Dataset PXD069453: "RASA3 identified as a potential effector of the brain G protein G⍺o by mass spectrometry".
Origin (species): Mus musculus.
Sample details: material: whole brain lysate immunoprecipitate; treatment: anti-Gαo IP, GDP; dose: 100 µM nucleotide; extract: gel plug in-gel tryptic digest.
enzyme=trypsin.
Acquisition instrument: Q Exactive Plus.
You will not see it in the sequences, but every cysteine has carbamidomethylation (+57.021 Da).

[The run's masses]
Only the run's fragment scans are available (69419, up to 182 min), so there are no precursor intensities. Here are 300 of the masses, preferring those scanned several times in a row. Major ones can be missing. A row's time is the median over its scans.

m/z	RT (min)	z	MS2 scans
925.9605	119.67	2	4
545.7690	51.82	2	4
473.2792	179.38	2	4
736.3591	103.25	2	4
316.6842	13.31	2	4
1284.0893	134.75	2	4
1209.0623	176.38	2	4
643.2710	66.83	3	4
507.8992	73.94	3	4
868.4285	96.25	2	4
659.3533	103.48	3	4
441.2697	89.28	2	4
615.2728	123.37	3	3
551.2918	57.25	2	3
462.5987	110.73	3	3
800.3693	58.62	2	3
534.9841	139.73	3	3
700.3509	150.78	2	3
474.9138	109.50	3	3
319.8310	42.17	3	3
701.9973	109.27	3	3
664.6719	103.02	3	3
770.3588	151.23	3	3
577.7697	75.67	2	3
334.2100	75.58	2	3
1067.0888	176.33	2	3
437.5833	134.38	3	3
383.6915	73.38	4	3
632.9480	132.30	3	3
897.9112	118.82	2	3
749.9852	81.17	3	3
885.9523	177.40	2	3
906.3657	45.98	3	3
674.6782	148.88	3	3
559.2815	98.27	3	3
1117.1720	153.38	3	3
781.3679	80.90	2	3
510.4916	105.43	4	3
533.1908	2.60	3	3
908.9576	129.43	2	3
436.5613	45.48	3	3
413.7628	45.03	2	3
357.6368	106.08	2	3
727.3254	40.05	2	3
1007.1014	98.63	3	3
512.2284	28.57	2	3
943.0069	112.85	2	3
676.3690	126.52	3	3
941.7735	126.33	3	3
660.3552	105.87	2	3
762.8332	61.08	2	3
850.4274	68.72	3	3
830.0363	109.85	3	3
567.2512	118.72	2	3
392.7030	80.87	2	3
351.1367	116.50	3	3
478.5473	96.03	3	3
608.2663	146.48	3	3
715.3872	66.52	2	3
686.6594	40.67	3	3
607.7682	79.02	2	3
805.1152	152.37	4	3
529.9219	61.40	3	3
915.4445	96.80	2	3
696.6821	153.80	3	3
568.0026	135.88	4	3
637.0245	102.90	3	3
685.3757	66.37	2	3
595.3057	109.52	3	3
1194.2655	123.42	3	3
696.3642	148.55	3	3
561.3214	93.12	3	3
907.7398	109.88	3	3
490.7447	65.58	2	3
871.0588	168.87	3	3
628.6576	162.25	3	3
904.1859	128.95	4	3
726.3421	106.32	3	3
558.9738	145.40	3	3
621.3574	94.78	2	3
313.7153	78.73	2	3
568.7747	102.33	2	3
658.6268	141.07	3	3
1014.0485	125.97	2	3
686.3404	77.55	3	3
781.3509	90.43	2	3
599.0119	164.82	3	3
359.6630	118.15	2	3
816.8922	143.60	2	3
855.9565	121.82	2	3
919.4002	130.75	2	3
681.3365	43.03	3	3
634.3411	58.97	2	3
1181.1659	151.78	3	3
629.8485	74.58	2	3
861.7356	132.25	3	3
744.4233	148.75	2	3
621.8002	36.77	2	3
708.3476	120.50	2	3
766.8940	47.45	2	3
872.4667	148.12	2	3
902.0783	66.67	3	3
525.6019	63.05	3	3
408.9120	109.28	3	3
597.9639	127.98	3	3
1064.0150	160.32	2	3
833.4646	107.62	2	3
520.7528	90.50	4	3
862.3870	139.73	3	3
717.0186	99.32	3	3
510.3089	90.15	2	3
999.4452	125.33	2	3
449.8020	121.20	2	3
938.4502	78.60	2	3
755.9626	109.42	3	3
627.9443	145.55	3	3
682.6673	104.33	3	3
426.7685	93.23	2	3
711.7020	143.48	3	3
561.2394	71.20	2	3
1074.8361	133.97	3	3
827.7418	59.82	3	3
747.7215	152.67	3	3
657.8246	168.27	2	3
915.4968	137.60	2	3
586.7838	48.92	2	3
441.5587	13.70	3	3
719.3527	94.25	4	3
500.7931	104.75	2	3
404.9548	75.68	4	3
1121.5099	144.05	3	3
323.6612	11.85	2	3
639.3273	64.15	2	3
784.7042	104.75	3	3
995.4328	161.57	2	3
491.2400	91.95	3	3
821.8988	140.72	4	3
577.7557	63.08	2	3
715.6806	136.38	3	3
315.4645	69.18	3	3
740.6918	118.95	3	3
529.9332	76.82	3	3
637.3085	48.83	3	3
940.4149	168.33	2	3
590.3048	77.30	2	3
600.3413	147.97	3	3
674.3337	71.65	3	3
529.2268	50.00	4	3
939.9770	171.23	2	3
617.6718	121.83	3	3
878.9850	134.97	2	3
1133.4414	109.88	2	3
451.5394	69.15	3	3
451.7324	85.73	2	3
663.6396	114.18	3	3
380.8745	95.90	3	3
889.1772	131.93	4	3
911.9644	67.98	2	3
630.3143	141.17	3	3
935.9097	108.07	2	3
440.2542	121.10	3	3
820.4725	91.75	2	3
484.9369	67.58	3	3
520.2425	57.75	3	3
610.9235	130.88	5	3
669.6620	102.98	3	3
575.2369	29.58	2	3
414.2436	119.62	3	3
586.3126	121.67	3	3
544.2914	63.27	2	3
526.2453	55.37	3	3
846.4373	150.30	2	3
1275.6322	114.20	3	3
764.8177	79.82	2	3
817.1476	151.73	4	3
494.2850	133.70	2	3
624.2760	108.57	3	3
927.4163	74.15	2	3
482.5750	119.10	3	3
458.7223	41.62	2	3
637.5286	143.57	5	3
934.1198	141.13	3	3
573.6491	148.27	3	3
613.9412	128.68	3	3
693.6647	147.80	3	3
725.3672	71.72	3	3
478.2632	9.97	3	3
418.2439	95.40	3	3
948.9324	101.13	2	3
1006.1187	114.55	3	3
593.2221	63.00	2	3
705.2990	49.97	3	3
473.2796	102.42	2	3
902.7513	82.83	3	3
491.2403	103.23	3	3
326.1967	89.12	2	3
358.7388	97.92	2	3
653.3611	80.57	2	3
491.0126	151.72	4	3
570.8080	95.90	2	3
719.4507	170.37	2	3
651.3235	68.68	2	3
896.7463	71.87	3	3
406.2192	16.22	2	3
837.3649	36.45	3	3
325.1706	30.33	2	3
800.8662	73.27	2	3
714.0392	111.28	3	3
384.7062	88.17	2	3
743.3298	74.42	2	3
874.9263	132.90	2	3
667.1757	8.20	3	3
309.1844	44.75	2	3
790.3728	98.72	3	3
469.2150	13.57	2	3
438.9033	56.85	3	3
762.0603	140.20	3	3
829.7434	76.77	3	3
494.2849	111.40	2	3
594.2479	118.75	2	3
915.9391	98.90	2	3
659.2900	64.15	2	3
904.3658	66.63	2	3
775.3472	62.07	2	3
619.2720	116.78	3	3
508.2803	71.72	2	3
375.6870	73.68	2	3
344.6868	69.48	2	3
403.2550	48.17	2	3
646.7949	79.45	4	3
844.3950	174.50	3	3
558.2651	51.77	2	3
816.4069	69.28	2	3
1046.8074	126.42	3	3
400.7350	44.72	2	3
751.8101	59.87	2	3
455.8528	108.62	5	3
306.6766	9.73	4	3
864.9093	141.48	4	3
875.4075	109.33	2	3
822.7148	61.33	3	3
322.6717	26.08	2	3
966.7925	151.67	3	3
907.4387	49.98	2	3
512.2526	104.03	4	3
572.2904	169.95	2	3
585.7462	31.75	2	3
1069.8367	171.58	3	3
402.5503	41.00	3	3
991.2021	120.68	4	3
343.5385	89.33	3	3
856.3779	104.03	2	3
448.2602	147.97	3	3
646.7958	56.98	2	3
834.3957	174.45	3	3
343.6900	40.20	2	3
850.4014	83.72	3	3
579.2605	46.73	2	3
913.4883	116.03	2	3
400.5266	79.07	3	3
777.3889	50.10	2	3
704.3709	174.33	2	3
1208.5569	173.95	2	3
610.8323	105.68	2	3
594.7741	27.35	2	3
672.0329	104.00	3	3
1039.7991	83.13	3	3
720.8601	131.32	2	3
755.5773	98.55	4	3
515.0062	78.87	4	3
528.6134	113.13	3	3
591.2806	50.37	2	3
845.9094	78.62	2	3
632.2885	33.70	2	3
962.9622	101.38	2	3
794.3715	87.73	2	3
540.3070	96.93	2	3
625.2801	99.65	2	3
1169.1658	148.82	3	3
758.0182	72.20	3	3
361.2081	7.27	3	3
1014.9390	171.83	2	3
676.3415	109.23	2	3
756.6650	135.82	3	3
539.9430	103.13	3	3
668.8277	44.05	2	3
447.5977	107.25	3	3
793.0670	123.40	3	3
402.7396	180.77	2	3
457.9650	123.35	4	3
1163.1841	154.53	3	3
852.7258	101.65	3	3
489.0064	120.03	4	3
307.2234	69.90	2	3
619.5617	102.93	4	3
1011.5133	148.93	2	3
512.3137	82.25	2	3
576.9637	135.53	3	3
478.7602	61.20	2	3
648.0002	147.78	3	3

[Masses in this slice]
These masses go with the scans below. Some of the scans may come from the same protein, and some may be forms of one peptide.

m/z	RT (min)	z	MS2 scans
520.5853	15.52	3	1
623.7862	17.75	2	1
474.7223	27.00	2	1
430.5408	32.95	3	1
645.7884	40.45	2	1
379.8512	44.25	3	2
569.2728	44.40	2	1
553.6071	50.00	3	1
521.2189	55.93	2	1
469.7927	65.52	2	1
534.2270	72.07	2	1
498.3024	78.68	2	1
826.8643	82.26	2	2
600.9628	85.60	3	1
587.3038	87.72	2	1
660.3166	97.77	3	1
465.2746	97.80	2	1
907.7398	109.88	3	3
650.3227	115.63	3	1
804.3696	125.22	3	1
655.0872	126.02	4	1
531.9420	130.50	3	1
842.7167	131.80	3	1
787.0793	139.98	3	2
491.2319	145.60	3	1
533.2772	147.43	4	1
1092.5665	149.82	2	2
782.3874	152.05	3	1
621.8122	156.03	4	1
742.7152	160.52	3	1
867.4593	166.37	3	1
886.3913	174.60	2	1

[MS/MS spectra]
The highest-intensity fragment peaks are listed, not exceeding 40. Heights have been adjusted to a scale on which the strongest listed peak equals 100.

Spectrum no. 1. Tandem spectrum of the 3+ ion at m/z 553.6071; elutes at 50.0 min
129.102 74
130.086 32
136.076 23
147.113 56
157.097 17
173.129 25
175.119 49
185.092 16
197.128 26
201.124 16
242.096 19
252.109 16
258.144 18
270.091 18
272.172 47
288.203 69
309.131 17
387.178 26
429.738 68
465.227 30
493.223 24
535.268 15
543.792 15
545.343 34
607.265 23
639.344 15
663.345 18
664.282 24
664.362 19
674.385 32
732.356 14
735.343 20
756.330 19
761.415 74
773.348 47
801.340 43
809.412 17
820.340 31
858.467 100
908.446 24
Peak identities: y1 +R = 175.119, y2 +I = 288.203, y4 +KE = 545.343, y5 +E = 674.385, y6 +S = 761.415, y7 +P = 858.467, y7²⁺ = 429.738, b4 = 493.223, b5 +N = 607.265, b6 +G = 664.282, b7 +H = 801.340, a2 = 197.128, a4 = 465.227, a7 = 773.348, PS-CO internal = 157.097, PS internal = 185.092, HN internal = 252.109, EK internal = 258.144, HNG internal = 309.131
Ranking:
1. (pyro)-QLMHNGHPSEKEIR 99%

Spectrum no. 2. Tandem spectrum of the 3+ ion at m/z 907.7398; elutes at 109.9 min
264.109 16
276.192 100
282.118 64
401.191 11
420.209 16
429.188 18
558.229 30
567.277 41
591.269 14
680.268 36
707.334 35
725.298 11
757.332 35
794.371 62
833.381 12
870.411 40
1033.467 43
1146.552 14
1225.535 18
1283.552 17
Peak identities: y4 = 420.209, y5 +F = 567.277, y7 +EH = 833.381, y9 +AE = 1033.467, y10 +I = 1146.552, b3 +SGH = 282.118, b4 +F = 429.188, b5 +E = 558.229, b7 +QA = 757.332, b8 +I = 870.411, b3-H2O = 264.109, a4 = 401.191
Ranking:
1. SGHFEQAIKEGEDM(ox)IAEEHFGSEK 90%

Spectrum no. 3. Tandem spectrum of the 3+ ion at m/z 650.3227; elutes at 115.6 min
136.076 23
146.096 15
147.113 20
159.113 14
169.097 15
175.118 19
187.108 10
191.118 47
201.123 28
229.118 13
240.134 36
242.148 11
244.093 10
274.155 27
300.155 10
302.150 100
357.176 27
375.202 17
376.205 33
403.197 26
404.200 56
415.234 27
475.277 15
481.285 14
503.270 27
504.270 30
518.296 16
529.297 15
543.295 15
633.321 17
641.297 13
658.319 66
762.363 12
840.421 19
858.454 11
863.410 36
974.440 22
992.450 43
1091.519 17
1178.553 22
Peak identities: y1 +K = 147.113, y4 +NKE = 518.296, y5 +D = 633.321, y6 +E = 762.363, y7 +T = 863.410, y8 +E = 992.450, y9 +V = 1091.519, y10 +S = 1178.553, b2 +(+26)-FQ = 302.150, b3 +I = 415.234, b4 +Q = 543.295, b5 +D = 658.319, y8-H2O = 974.440, b5-NH3 = 641.297, b7-H2O = 840.421, a1 = 146.096, a2 = 274.155, SV-CO internal = 159.113, SV-H2O internal = 169.097, SV internal = 187.108, IS internal = 201.123, DI internal = 229.118, QI internal = 242.148, QD internal = 244.093, IQD internal = 357.176
Ranking:
1. (+26)-FQIQDISVETEDNKEK 90%

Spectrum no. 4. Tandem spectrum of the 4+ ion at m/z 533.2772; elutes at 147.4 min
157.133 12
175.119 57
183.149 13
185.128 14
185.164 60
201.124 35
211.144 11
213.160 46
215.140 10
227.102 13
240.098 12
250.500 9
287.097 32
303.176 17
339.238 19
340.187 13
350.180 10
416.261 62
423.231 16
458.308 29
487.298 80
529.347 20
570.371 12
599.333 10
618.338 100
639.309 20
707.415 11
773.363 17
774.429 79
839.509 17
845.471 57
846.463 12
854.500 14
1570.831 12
Peak identities: y1 +R = 175.119, y2 +Q = 303.176, y3 +L = 416.261, y4 +A = 487.298, y5 +M = 618.338, y7 +GV = 774.429, y8 +A = 845.471, y8²⁺ = 423.231, b2 +VI = 213.160, b7 = 773.363, a2 = 185.164, LA-CO internal = 157.133, LA internal = 185.128, GND internal = 287.097
Ranking:
1. VIESTQDLGNDLAGVMALQR 90%

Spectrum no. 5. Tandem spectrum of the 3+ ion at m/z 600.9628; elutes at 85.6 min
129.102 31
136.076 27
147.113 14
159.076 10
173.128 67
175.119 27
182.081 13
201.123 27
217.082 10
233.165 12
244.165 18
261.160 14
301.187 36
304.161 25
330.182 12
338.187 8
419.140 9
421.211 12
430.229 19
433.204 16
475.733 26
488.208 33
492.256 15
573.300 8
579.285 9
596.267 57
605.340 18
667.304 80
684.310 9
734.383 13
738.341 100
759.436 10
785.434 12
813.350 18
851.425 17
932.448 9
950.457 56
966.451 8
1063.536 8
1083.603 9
Peak identities: y1 +R = 175.119, y2 +E = 304.161, y3 +E = 433.204, y4 +Y = 596.267, y5 +A = 667.304, y6 +A = 738.341, y7 +I = 851.425, y8 +D = 966.451, b4 = 492.256, b5 +I = 605.340, b6 +E = 734.383, b8 +TD = 950.457, b8²⁺ = 475.733, b9 +I = 1063.536, b8-H2O = 932.448, TD internal = 217.082, imm. Y = 136.076
Ranking:
1. (+26)-KHEAIETDIAAYEER 55%

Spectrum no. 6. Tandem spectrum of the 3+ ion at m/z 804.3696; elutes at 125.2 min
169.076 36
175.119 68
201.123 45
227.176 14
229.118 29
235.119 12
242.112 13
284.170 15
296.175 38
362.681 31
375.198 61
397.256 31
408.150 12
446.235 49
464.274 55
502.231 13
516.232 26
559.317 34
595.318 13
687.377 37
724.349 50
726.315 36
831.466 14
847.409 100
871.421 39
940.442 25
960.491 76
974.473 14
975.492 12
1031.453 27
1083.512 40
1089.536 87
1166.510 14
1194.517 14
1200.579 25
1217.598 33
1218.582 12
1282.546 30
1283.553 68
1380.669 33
Peak identities: y1 +R = 175.119, y3 +AE = 375.198, y4 +A = 446.235, y5 +L = 559.317, y6 +Q = 687.377, y7 +C = 847.409, y8 +L = 960.491, y9 +E = 1089.536, y10 +Q = 1217.598, y11 +Y = 1380.669, b4 = 464.274, b5 +M = 595.318, b6 +E = 724.349, b6²⁺ = 362.681, b7 +F = 871.421, b8 +C = 1031.453, b8²⁺ = 516.232, b9 +Y = 1194.517, b11²⁺ +QE = 726.315, y10-NH3 = 1200.579
Ranking:
1. RVAHMEFCYQELCQLAAER 99%

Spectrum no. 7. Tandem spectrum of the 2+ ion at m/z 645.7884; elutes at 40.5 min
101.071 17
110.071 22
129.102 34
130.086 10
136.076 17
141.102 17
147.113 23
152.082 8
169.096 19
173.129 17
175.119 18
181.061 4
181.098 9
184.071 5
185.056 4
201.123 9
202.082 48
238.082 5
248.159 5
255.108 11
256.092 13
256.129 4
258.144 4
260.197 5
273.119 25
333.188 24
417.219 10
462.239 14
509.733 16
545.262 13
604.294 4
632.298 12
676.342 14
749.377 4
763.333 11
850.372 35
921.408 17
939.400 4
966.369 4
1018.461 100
Peak identities: y1 +R = 175.119, y3 +GT = 333.188, y5 +PD = 545.262, y6 +S = 632.298, y7 +M = 763.333, y8 +S = 850.372, y9 +A = 921.408, y10 +P = 1018.461, y10²⁺ = 509.733, b2 +NS = 202.082, b3 +A = 273.119, b2-H2O = 184.071, b2-NH3 = 185.056, b3-H2O = 255.108, b3-NH3 = 256.092, AP-CO internal = 141.102, AP internal = 169.096, SAP internal = 256.129
Ranking:
1. NSAPASMSPDGTR 99%

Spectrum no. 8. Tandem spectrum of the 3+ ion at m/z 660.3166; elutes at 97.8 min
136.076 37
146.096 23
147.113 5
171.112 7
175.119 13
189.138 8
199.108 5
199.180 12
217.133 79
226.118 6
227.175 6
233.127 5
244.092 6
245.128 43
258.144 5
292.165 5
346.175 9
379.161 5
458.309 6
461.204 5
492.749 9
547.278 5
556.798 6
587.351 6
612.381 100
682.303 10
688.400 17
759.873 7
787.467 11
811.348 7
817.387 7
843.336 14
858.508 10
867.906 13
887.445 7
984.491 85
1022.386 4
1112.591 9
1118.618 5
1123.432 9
Peak identities: y1 +R = 175.119, y5 = 612.381, y7 +CD = 887.445, y8 +P = 984.491, y8²⁺ = 492.749, y9 +K = 1112.591, y9²⁺ = 556.798, y13²⁺ = 759.873, y14²⁺ +D = 817.387, y15²⁺ +T = 867.906, b2 +(+26)-FA = 245.128, b3 +T = 346.175, b4 +D = 461.204, a1 = 146.096, a2 = 217.133, PQ internal = 226.118, GEG internal = 244.092, YK internal = 292.165, imm. Y = 136.076
Ranking:
1. (+26)-FATDGEGYKPCDPQVIR 80%

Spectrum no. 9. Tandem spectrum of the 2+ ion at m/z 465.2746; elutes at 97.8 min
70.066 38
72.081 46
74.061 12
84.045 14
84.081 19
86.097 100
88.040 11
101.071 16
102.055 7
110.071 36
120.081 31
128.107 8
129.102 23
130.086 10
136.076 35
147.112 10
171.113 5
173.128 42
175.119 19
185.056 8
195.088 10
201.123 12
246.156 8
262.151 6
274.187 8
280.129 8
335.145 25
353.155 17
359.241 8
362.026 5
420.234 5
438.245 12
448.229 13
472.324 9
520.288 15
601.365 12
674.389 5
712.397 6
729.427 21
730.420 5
Peak identities: y1 +R = 175.119, y2 +A = 246.156, y3 +L = 359.241, y4 +L = 472.324, y5 +E = 601.365, y6 +Q = 729.427, b2 +SL = 201.123, y6-NH3 = 712.397, a2 = 173.128, imm. E-H2O = 84.045, imm. L/I = 86.097, imm. Q = 101.071, imm. E = 102.055
Ranking:
1. SLQELLAR 90%
2. LSQELALR 5%
More than one peptide fits the precursor and some of the fragments.

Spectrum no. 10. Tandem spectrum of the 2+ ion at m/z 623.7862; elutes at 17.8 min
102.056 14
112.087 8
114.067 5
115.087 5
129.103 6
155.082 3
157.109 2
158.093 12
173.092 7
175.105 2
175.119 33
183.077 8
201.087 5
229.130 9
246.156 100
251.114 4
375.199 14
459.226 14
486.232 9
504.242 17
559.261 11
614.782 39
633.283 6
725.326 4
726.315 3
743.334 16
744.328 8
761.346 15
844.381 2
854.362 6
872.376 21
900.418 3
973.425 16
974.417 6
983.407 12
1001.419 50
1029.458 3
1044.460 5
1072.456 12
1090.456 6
Peak identities: y1 +R = 175.119, y2 +A = 246.156, y3 +E = 375.199, y4 +E = 504.242, y5 +E = 633.283, y6 +Q = 761.346, y7²⁺ +R = 459.226, y9²⁺ +AE = 559.261, b2 +EA = 201.087, b4 +ER = 486.232, b6 +QE = 743.334, b7 +E = 872.376, b8 +E = 1001.419, b9 +A = 1072.456, y1-H2O = 157.109, y1-NH3 = 158.093, y2-NH3 = 229.130, y7-NH3 = 900.418, y8-NH3 = 1029.458, b2-H2O = 183.077, b6-H2O = 725.326, b7-H2O = 854.362, b8-H2O = 983.407, a1 = 102.056, a2 = 173.092, a7 = 844.381, a8 = 973.425, a9 = 1044.460, p-H2O²⁺ = 614.782, imm. R-NH3 = 112.087
Ranking:
1. EAERQEEEAR 99%

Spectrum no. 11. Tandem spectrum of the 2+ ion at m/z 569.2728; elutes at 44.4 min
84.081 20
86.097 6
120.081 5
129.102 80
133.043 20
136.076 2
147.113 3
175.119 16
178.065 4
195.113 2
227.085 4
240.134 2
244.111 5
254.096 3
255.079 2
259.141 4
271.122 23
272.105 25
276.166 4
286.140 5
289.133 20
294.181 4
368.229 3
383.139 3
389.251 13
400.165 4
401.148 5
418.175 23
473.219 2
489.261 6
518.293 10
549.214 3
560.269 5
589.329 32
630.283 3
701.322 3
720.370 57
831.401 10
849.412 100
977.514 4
Peak identities: y1 +R = 175.119, y2 +T = 276.166, y3 +L = 389.251, y4 +E = 518.293, y5 +A = 589.329, y6 +M = 720.370, y7 +E = 849.412, y8 +K = 977.514, y8²⁺ = 489.261, b2 +CK = 289.133, b3 +E = 418.175, b4 +M = 549.214, y2-NH3 = 259.141, y7-H2O = 831.401, b2-H2O = 271.122, b2-NH3 = 272.105, b3-H2O = 400.165, b3-NH3 = 401.148, a1 = 133.043, p-H2O²⁺ = 560.269, imm. K-NH3 = 84.081, imm. L/I = 86.097
Ranking:
1. CKEMAELTR 99%

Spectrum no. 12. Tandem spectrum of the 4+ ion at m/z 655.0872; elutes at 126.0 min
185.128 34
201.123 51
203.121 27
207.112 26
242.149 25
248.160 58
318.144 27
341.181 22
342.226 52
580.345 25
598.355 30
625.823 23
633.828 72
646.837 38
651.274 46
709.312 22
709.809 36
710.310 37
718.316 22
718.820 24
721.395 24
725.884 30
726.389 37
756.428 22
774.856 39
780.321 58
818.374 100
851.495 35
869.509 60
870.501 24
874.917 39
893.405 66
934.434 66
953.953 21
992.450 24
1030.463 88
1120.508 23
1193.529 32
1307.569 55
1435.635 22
Peak identities: y2 +TK = 248.160, y5 +CNE = 651.274, y6 +E = 780.321, y7 +L = 893.405, y8 +H = 1030.463, y9 +Y = 1193.529, y10 +N = 1307.569, y11 +Q = 1435.635, y11²⁺ = 718.316, y12²⁺ +I = 774.856, y13²⁺ +S = 818.374, y14²⁺ +L = 874.917, y16²⁺ +SA = 953.953, b5 = 598.355, b8 +LSA = 869.509, y11-H2O²⁺ = 709.312, y11-NH3²⁺ = 709.809, b5-H2O = 580.345, b8-H2O = 851.495, AL internal = 185.128, LS internal = 201.123, IQ internal = 242.149, y11-NH3²⁺ iso1 = 710.310, y11²⁺ iso1 = 718.820
Ranking:
1. (ac)-KKDALLSALSIQNYHLECNETK 45%
2. KK(ac)DALLSALSIQNYHLECNETK 20%
The site of the modification is ambiguous.

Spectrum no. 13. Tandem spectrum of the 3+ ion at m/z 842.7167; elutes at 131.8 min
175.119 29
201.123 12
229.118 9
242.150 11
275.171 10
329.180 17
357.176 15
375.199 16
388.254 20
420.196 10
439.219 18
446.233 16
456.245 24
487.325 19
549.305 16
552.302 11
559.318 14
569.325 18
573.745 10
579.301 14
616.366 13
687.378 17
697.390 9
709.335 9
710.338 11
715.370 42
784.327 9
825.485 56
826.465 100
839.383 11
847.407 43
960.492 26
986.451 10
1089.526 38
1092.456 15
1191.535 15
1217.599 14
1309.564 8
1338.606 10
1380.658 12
Against scan 6, this peptide measures about 115.04 Da heavier. Recurring here: scan 6's y4, y5, y6, y7, y8, y9, y10 and y11. Moved by the same mass, divided by the ion's charge: scan 6's b4 to 579.301 (b5 here), b6 to 839.383 (b7 here), b6²⁺ to 420.196 (b7²⁺ here), b7 to 986.451 (b8 here), b8²⁺ to 573.745 (b9²⁺ here).
Peak identities: y1 +R = 175.119, y3 +AE = 375.199, y4 +A = 446.233, y5 +L = 559.318, y6 +Q = 687.378, y7 +C = 847.407, y8 +L = 960.492, y9 +E = 1089.526, y10 +Q = 1217.599, y11 +Y = 1380.658, b5 = 579.301, b6 +M = 710.338, b7 +E = 839.383, b7²⁺ = 420.196, b8 +F = 986.451, b9²⁺ +C = 573.745
Ranking:
1. DRVAHMEFCYQELCQLAAER 99%

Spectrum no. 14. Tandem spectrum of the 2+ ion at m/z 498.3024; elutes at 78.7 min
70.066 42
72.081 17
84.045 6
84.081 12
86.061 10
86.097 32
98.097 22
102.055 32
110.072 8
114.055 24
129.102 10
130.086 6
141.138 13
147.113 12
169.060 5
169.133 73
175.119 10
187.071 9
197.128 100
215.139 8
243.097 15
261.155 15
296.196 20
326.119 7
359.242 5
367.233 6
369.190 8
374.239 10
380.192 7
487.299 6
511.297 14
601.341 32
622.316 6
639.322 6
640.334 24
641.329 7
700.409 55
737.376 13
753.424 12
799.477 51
Peak identities: y1 +R = 175.119, y3 +IA = 359.242, y4 +Q = 487.299, y5 +N = 601.341, y6 +V = 700.409, y7 +V = 799.477, b2 +(+26)-VA = 197.128, b3 +V = 296.196, a1 = 98.097, a2 = 169.133, imm. V = 72.081, imm. Q-NH3 = 84.045, imm. L/I = 86.097
Ranking:
1. (+26)-VAVVNQIAR 80%

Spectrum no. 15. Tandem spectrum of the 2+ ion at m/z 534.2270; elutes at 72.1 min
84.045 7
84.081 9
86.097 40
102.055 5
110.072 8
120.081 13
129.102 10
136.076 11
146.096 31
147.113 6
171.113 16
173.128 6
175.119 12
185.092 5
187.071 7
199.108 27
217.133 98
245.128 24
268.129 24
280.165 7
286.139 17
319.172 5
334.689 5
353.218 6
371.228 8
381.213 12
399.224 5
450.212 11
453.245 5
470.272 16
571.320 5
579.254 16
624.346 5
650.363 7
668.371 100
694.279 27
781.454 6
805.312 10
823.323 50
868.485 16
Peak identities: y1 +R = 175.119, y3 +SG = 319.172, y4 +M = 450.212, y5 +E = 579.254, y6 +D = 694.279, y7 +E = 823.323, b2 +(+26)-AF = 245.128, y7-H2O = 805.312, a2 = 217.133, imm. E-H2O = 84.045, imm. E = 102.055, imm. F = 120.081
Ranking:
1. (+26)-AFEDEMSGR 70%

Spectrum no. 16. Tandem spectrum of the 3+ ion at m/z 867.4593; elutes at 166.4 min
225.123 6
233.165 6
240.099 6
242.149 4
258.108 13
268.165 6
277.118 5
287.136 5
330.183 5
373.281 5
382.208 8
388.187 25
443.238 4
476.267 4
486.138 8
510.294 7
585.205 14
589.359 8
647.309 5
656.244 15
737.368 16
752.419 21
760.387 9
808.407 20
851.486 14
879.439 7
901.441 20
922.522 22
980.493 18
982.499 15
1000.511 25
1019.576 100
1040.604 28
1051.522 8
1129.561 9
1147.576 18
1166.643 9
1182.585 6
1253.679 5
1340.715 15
Peak identities: y3 +LLK = 373.281, y5 +SE = 589.359, y6 +Y = 752.419, y7 +V = 851.486, y8 +A = 922.522, y9 +P = 1019.576, y9²⁺ = 510.294, y10 +F = 1166.643, y11 +S = 1253.679, y12 +S = 1340.715, b4 = 287.136, b10 = 901.441, b11 +V = 1000.511, b12 +F = 1147.576, b5-H2O = 382.208, b11-H2O = 982.499, b12-H2O = 1129.561, GAL internal = 242.149, PAV internal = 268.165
Ranking:
1. GTGALSQSQAVFLSSFPAVYSELLK 99%

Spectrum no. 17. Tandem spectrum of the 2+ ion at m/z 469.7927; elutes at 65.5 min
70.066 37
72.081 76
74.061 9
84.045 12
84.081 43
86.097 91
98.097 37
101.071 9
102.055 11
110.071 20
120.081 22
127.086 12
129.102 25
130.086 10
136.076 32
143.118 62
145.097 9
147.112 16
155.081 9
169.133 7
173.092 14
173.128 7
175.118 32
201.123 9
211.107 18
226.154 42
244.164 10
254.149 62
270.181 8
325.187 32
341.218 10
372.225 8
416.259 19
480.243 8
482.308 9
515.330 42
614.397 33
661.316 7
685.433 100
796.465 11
Peak identities: y1 +R = 175.118, y4 +AVA = 416.259, y5 +V = 515.330, y6 +V = 614.397, y7 +A = 685.433, b2 +(+26)-VQ = 254.149, b3 +A = 325.187, y8-NH3 = 796.465, a1 = 98.097, a2 = 226.154, AVV internal = 270.181, AVVA internal = 341.218, imm. V = 72.081, imm. Q-NH3 = 84.045, imm. Q = 101.071
Ranking:
1. (+26)-VQAVVAVAR 85%

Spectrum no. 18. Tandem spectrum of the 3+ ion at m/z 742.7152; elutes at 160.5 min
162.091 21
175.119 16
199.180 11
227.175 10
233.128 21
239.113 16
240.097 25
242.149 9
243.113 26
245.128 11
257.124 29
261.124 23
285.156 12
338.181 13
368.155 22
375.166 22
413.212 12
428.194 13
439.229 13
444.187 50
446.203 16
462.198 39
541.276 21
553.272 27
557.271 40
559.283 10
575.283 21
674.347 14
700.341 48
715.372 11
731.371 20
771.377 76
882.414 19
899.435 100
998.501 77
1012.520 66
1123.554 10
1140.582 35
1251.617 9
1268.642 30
Peak identities: y1 +R = 175.119, y2 +Y = 338.181, y3 +T = 439.229, y4 +N = 553.272, y5 +F = 700.341, y6 +A = 771.377, y7 +Q = 899.435, y8 +L = 1012.520, y9 +Q = 1140.582, y10 +Q = 1268.642, b2 +(ac)-FA = 261.124, b3 +N = 375.166, b4 +S = 462.198, b5 +L = 575.283, b6 +V = 674.347, b7 +G = 731.371, y7-NH3 = 882.414, y9-NH3 = 1123.554, y10-NH3 = 1251.617, b2-H2O = 243.113, b4-H2O = 444.187, b5-H2O = 557.271, a1 = 162.091, a2 = 233.128, QL internal = 242.149, QQ internal = 257.124, GVQ internal = 285.156, GVQQ internal = 413.212
Ranking:
1. (ac)-FANSLVGVQQQLQAFNTYR 90%

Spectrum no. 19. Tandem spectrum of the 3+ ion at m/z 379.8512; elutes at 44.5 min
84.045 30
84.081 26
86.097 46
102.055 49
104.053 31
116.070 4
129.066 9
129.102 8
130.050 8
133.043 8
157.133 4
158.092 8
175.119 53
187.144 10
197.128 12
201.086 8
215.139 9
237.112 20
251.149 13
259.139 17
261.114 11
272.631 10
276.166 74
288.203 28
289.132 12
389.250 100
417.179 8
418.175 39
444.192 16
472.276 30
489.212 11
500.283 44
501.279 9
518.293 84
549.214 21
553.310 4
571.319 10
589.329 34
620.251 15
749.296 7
The same neutral mass as scan 11, at another charge and at about the same time. The peaks in common include that scan's b2, b3, b4, y1, y2, y3, y4 and y5.
Peak identities: y1 +R = 175.119, y2 +T = 276.166, y3 +L = 389.250, y4 +E = 518.293, y5 +A = 589.329, b2 +CK = 289.132, b3 +E = 418.175, b4 +M = 549.214, b5 +A = 620.251, b6 +E = 749.296, y1-NH3 = 158.092, y2-NH3 = 259.139, y4-H2O = 500.283, y5-H2O = 571.319, a1 = 133.043, LT-CO internal = 187.144, LT-H2O internal = 197.128, AE internal = 201.086, LT internal = 215.139, imm. E-H2O = 84.045, imm. K-NH3 = 84.081, imm. L/I = 86.097, imm. E = 102.055, imm. M = 104.053
Ranking:
1. CKEMAELTR 99%

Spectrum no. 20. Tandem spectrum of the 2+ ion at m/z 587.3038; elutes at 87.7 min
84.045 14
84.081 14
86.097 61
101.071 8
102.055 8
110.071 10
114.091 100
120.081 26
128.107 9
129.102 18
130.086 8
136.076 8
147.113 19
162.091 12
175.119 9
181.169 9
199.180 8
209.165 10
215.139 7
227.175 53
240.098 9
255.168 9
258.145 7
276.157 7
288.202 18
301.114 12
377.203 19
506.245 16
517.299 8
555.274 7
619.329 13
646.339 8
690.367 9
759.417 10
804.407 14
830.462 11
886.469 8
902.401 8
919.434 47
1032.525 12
Peak identities: y1 +K = 147.113, y2 +E = 276.157, y3 +T = 377.203, y4 +E = 506.245, y5 +I = 619.329, y6 +A = 690.367, y7 +N = 804.407, y8 +D = 919.434, y9 +L = 1032.525, b2 +(ac)-VL = 255.168, b5 +DNA = 555.274, y1-H2O = 129.102, y1-NH3 = 130.086, y2-H2O = 258.145, y8-NH3 = 902.401, a1 = 114.091, a2 = 227.175, DNA internal = 301.114, imm. E-H2O = 84.045, imm. K-NH3 = 84.081, imm. L/I = 86.097, imm. E = 102.055
Ranking:
1. (ac)-VLDNAIETEK 80%

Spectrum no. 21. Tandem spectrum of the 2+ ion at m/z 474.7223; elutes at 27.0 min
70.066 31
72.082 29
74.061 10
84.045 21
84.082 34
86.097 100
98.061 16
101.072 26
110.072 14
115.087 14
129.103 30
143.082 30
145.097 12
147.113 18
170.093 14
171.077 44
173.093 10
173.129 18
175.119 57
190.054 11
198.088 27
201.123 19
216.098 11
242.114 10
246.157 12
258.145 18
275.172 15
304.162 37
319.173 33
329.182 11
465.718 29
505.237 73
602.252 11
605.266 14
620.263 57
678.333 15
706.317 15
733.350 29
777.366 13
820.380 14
Peak identities: y1 +R = 175.119, y3 +SG = 319.173, y5 +GE = 505.237, y6 +D = 620.263, y7 +L = 733.350, y8 +S = 820.380, b2 +QS = 216.098, b3 +L = 329.182, y6-H2O = 602.252, b2-H2O = 198.088, a1 = 101.072, p-H2O²⁺ = 465.718, SL-CO internal = 173.129, SL internal = 201.123, imm. E-H2O = 84.045, imm. L/I = 86.097
Ranking:
1. QSLDGESGR 99%

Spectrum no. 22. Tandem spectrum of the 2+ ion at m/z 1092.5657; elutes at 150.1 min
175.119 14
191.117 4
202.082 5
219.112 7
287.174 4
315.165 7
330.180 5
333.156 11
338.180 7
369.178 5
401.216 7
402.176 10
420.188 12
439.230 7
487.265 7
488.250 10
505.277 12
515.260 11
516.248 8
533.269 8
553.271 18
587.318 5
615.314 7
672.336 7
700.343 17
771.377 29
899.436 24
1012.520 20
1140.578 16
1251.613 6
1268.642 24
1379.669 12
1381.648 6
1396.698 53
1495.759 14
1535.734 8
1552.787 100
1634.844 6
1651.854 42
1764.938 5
Relative to scan 18, this peptide measures about 42.01 Da lighter. The peaks in common include that scan's y3, y4, y5, y6, y7, y8, y9 and y10. Moved by the same mass: scan 18's b2 to 219.112, b3 to 333.156, b4 to 420.188, b5 to 533.269.
Peak identities: y1 +R = 175.119, y2 +Y = 338.180, y3 +T = 439.230, y4 +N = 553.271, y5 +F = 700.343, y6 +A = 771.377, y7 +Q = 899.436, y8 +L = 1012.520, y9 +Q = 1140.578, y10 +Q = 1268.642, y11 +Q = 1396.698, y12 +V = 1495.759, y13 +G = 1552.787, y14 +V = 1651.854, y15 +L = 1764.938, b2 +FA = 219.112, b3 +N = 333.156, b4 +S = 420.188, b5 +L = 533.269, y10-NH3 = 1251.613, y11-NH3 = 1379.669, b4-H2O = 402.176, b5-H2O = 515.260, b5-NH3 = 516.248, b6-NH3 = 615.314, b7-NH3 = 672.336, a2 = 191.117, a5 = 505.277, NS internal = 202.082, NSL internal = 315.165
Ranking:
1. FANSLVGVQQQLQAFNTYR 99%

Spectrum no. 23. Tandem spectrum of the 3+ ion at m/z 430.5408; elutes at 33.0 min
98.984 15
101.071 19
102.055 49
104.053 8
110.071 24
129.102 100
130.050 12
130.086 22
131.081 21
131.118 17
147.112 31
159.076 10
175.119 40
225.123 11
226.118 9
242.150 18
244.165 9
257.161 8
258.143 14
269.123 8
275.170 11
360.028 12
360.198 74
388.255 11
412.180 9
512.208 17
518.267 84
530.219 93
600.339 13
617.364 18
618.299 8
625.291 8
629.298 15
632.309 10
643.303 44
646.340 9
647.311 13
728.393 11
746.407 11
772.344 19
Peak identities: y1 +R = 175.119, y3 +GQ = 360.198, y5 +SA = 518.267, y6 +E = 647.311, b4 = 530.219, b5 +L = 643.303, b6 +E = 772.344, y6-H2O = 629.298, b2-NH3 = 269.123, b4-H2O = 512.208, b5-H2O = 625.291, a1 = 102.055, SA-CO internal = 131.081, SA internal = 159.076, imm. Q = 101.071
Ranking:
1. EREDLESAGQR 99%

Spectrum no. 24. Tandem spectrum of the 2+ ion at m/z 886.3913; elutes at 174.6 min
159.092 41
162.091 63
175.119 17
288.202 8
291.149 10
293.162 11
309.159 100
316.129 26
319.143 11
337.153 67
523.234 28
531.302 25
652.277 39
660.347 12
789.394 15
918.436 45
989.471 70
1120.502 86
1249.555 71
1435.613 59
Peak identities: y1 +R = 175.119, y2 +I = 288.202, y4 +GW = 531.302, y5 +E = 660.347, y6 +E = 789.394, y7 +E = 918.436, y8 +A = 989.471, y9 +M = 1120.502, y10 +E = 1249.555, y11 +W = 1435.613, b2 +(ac)-FF = 337.153, b3 +W = 523.234, b4 +E = 652.277, b2-H2O = 319.143, a1 = 162.091, a2 = 309.159, WE internal = 316.129, imm. W = 159.092
Ranking:
1. (ac)-FFWEMAEEEGWIR 85%

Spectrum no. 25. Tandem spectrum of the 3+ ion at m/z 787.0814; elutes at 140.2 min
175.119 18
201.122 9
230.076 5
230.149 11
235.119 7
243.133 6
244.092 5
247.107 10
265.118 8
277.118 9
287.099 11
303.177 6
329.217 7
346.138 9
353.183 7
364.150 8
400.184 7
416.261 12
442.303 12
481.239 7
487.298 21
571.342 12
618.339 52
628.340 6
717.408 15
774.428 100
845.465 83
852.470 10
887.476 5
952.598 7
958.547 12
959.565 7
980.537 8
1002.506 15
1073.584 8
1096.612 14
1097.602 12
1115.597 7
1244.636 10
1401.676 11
Relative to scan 4, this peptide measures about 229.14 Da heavier. Shared peaks include scan 4's y1, y2, y3, y4, y5, y7 and y8. Shifted by that mass: scan 4's b2 to 442.303 (b4 here), b7 to 1002.506 (b9 here).
Peak identities: y1 +R = 175.119, y2 +Q = 303.177, y3 +L = 416.261, y4 +A = 487.298, y5 +M = 618.339, y6 +V = 717.408, y7 +G = 774.428, y8 +A = 845.465, y9 +L = 958.547, y10 +D = 1073.584, y12 +GN = 1244.636, b2 +TK = 230.149, b3 +V = 329.217, b4 +I = 442.303, b5 +E = 571.342, b8 +STQ = 887.476, b9 +D = 1002.506, b10 +L = 1115.597, b13 +GND = 1401.676, ND internal = 230.076, IE internal = 243.133, QD internal = 244.092, GND internal = 287.099, DLGN internal = 400.184
Ranking:
1. TKVIESTQDLGNDLAGVMALQR 99%

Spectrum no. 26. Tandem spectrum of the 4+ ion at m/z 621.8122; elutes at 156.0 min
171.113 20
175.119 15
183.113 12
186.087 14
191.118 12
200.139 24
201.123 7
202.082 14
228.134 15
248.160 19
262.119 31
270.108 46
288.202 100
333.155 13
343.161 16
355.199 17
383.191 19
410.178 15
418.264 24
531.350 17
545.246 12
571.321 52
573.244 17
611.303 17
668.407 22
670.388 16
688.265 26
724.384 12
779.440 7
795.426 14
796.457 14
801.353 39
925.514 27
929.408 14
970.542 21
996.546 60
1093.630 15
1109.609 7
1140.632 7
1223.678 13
Peak identities: y2 +TK = 248.160, y4 +GL = 418.264, y5 +L = 531.350, y6 +H = 668.407, y7 +Q = 796.457, y8 +E = 925.514, y9 +A = 996.546, y11 +NL = 1223.678, b2 +SN = 202.082, b4 +AH = 410.178, b5 +Y = 573.244, b6 +N(deam) = 688.265, b7 +L = 801.353, b8 +Q = 929.408, y4-NH3²⁺ = 201.123, y7-NH3 = 779.440, a5 = 545.246, NAF internal = 333.155
Ranking:
1. SNAHYN(deam)LQNAFNLAEQHLGLTK 98%

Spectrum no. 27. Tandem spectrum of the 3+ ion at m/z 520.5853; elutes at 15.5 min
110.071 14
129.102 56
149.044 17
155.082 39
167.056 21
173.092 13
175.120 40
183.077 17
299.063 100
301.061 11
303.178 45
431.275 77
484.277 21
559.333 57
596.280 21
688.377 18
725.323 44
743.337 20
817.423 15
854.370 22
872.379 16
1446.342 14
Peak identities: y1 +R = 175.120, y2 +Q = 303.178, y3 +K = 431.275, y4 +Q = 559.333, y5 +E = 688.377, y6 +E = 817.423, b6 = 743.337, b7 +E = 872.379, b2-H2O = 183.077, b5-H2O = 596.280, b6-H2O = 725.323, b7-H2O = 854.370, a2 = 173.092
Ranking:
1. EAERQEEEQKQR 99%

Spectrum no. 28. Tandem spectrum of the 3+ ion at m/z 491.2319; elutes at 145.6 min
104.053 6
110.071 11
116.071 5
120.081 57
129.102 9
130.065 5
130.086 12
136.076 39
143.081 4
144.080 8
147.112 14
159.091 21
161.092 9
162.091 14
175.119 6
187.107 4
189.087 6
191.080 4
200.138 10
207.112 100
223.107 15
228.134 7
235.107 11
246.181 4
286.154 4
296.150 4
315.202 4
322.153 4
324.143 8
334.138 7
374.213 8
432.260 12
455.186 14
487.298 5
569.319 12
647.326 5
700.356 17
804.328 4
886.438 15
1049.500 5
Peak identities: y1 +K = 147.112, y2 +V = 246.181, y3 +W = 432.260, y4 +H = 569.319, y5 +M = 700.356, y6 +W = 886.438, y7 +Y = 1049.500, b2 +SF = 235.107, y1-H2O = 129.102, y1-NH3 = 130.086, a2 = 207.112, TS-CO internal = 161.092, TS internal = 189.087, WV internal = 286.154, HW-CO internal = 296.150, HW internal = 324.143, WMH internal = 455.186, imm. M = 104.053, imm. H = 110.071, imm. F = 120.081, imm. Y = 136.076, imm. W = 159.091
Ranking:
1. SFTSYWMHWVK 99%

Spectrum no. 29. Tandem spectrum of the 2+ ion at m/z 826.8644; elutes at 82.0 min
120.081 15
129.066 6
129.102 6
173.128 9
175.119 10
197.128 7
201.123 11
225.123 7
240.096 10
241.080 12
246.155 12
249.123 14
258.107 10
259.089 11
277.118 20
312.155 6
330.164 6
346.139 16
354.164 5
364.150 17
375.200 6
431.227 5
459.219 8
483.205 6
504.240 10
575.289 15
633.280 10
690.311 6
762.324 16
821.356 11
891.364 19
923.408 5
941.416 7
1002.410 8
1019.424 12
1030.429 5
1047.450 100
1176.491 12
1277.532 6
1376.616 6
Peak identities: y1 +R = 175.119, y5 = 575.289, y6 +N(deam) = 690.311, y7 +M = 821.356, y9 +PE = 1047.450, y10 +E = 1176.491, y12 +SL = 1376.616, b2 +FE = 277.118, b3 +S = 364.150, y9-NH3 = 1030.429, b3-H2O = 346.139, b4-H2O = 459.219, a2 = 249.123, SL-CO internal = 173.128, SL internal = 201.123, ESL-H2O internal = 312.155, ESL internal = 330.164, imm. F = 120.081
Ranking:
1. FESLEPEMN(deam)NQASR 95%

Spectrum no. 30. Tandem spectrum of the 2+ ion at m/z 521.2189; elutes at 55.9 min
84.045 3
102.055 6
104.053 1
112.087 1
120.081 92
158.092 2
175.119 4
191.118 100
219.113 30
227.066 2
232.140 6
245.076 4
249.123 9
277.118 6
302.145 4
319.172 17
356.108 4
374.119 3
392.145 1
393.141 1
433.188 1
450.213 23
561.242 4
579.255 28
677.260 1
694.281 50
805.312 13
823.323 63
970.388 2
Peak identities: y1 +R = 175.119, y2 +G = 232.140, y3 +S = 319.172, y4 +M = 450.213, y5 +E = 579.255, y6 +D = 694.281, y7 +E = 823.323, y8 +F = 970.388, b2 +AF = 219.113, y1-NH3 = 158.092, y3-NH3 = 302.145, y4-NH3 = 433.188, y5-H2O = 561.242, y6-NH3 = 677.260, y7-H2O = 805.312, a2 = 191.118, ED-H2O internal = 227.066, ED internal = 245.076, FE-CO internal = 249.123, FE internal = 277.118, EDE-H2O internal = 356.108, EDE internal = 374.119, FED internal = 392.145, imm. E-H2O = 84.045, imm. E = 102.055, imm. M = 104.053, imm. R-NH3 = 112.087, imm. F = 120.081
Ranking:
1. AFEDEMSGR 99%

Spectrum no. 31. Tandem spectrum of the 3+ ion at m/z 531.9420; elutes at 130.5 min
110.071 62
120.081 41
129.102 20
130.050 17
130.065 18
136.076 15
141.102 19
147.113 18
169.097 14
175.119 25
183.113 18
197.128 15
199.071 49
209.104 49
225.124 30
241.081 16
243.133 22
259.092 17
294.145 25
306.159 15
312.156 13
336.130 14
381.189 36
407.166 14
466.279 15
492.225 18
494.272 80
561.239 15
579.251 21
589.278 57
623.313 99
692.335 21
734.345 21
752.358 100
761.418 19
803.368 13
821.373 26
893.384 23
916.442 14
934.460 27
Peak identities: y1 +R = 175.119, y2 +M = 306.159, y4 +GE = 492.225, y5 +P = 589.278, b7 = 761.418, b3-H2O²⁺ = 141.102, b9-H2O²⁺ = 494.272, imm. F = 120.081
Ranking:
1. KLGFSDIIMPGEMR 90%

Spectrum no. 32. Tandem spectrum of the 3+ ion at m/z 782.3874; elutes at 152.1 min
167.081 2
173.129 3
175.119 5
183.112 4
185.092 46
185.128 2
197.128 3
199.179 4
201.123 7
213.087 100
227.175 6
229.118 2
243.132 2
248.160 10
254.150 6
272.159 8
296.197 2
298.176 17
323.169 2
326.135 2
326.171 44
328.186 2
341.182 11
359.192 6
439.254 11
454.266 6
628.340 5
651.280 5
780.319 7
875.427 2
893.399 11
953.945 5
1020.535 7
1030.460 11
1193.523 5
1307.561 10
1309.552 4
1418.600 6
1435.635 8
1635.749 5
Peak identities: y2 +TK = 248.160, y5 +CNE = 651.280, y6 +E = 780.319, y7 +L = 893.399, y8 +H = 1030.460, y9 +Y = 1193.523, y10 +N = 1307.561, y11 +Q = 1435.635, y13 +SI = 1635.749, y16²⁺ +SAL = 953.945, b2 +(+26)-DA = 213.087, b3 +L = 326.171, b4 +L = 439.254, y3-H2O = 359.192, y11-NH3 = 1418.600, a2 = 185.092, a3 = 298.176, LS-CO internal = 173.129, LS-H2O internal = 183.112, AL internal = 185.128, LL-CO internal = 199.179, LS internal = 201.123, LL internal = 227.175, LE internal = 243.132, LSA-H2O internal = 254.150, LSA internal = 272.159
Ranking:
1. (+26)-DALLSALSIQNYHLECNETK 90%

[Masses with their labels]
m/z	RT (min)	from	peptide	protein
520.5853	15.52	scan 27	EAERQEEEQKQR	Cracd
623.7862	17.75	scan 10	EAERQEEEAR	Cracd
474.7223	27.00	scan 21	QSLDGESGR	Cracd
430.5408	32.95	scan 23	EREDLESAGQR	Cracd
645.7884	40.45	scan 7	NSAPASMSPDGTR	Dock4
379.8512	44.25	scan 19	CKEMAELTR	Sptbn1
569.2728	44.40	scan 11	CKEMAELTR	Sptbn1
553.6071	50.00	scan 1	(pyro)-QLMHNGHPSEKEIR	Sptbn1
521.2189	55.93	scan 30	AFEDEMSGR	Sptbn1
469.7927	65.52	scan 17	(+26)-VQAVVAVAR	Sptbn1
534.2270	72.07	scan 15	(+26)-AFEDEMSGR (uncertain)	Sptbn1, if the peptide is right
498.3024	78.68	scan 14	(+26)-VAVVNQIAR (uncertain)	Sptbn1, if the peptide is right
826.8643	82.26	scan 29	FESLEPEMN(deam)NQASR	Sptbn1
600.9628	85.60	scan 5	(+26)-KHEAIETDIAAYEER (uncertain)	Sptbn1, if the peptide is right
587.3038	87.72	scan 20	(ac)-VLDNAIETEK (uncertain)	Sptbn1, if the peptide is right
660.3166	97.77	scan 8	(+26)-FATDGEGYKPCDPQVIR (uncertain)	Sptbn1, if the peptide is right
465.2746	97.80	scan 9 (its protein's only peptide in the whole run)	SLQELLAR	Adgrb2 (rests on one peptide)
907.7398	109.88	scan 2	SGHFEQAIKEGEDM(ox)IAEEHFGSEK	Sptbn1
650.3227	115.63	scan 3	(+26)-FQIQDISVETEDNKEK	Sptbn1
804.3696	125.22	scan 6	RVAHMEFCYQELCQLAAER	Sptbn1
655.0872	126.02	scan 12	(ac)-KKDALLSALSIQNYHLECNETK (only a guess)	Sptbn1, if the peptide is right
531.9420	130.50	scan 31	KLGFSDIIMPGEMR	Dock4
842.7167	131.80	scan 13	DRVAHMEFCYQELCQLAAER	Sptbn1
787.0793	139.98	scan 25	TKVIESTQDLGNDLAGVMALQR	Sptbn1
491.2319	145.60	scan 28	SFTSYWMHWVK	Anti-myosin immunoglobulin heavy chain variable region (Q9JL81)
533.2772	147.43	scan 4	VIESTQDLGNDLAGVMALQR	Sptbn1
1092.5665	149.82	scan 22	FANSLVGVQQQLQAFNTYR	Sptbn1
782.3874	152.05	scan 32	(+26)-DALLSALSIQNYHLECNETK	Sptbn1
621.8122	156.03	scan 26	SNAHYN(deam)LQNAFNLAEQHLGLTK	Sptbn1
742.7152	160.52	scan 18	(ac)-FANSLVGVQQQLQAFNTYR	Sptbn1
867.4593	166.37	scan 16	GTGALSQSQAVFLSSFPAVYSELLK	Dock4
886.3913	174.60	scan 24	(ac)-FFWEMAEEEGWIR	Sptbn1

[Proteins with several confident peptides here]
- Scans 1, 2, 3, 4, 6, 11, 13, 17, 18, 19, 22, 24, 25, 26, 29, 30 and 32: 15 peptides of Spectrin beta chain, non-erythrocytic 1 (Sptbn1, Q62261). These scans cover residues 157-172, 228-249, 330-348, 478-486, 611-630, 643-655, 682-714, 831-839, 891-904, 914-927, 949-968 and 975-996 of its 2363 residues. Scans 5, 8, 12, 14, 15 and 20 may belong here too.
- Scans 7, 16 and 31: 3 peptides of Dedicator of cytokinesis protein 4 (Dock4, P59764). These scans cover residues 388-401, 752-776 and 1622-1634 of its 1978 residues.
- Scans 10, 21, 23 and 27: 4 peptides of Capping protein-inhibiting regulator of actin dynamics (Cracd, Q5PR69). These scans cover residues 353-374, 523-533 and 809-817 of its 1291 residues.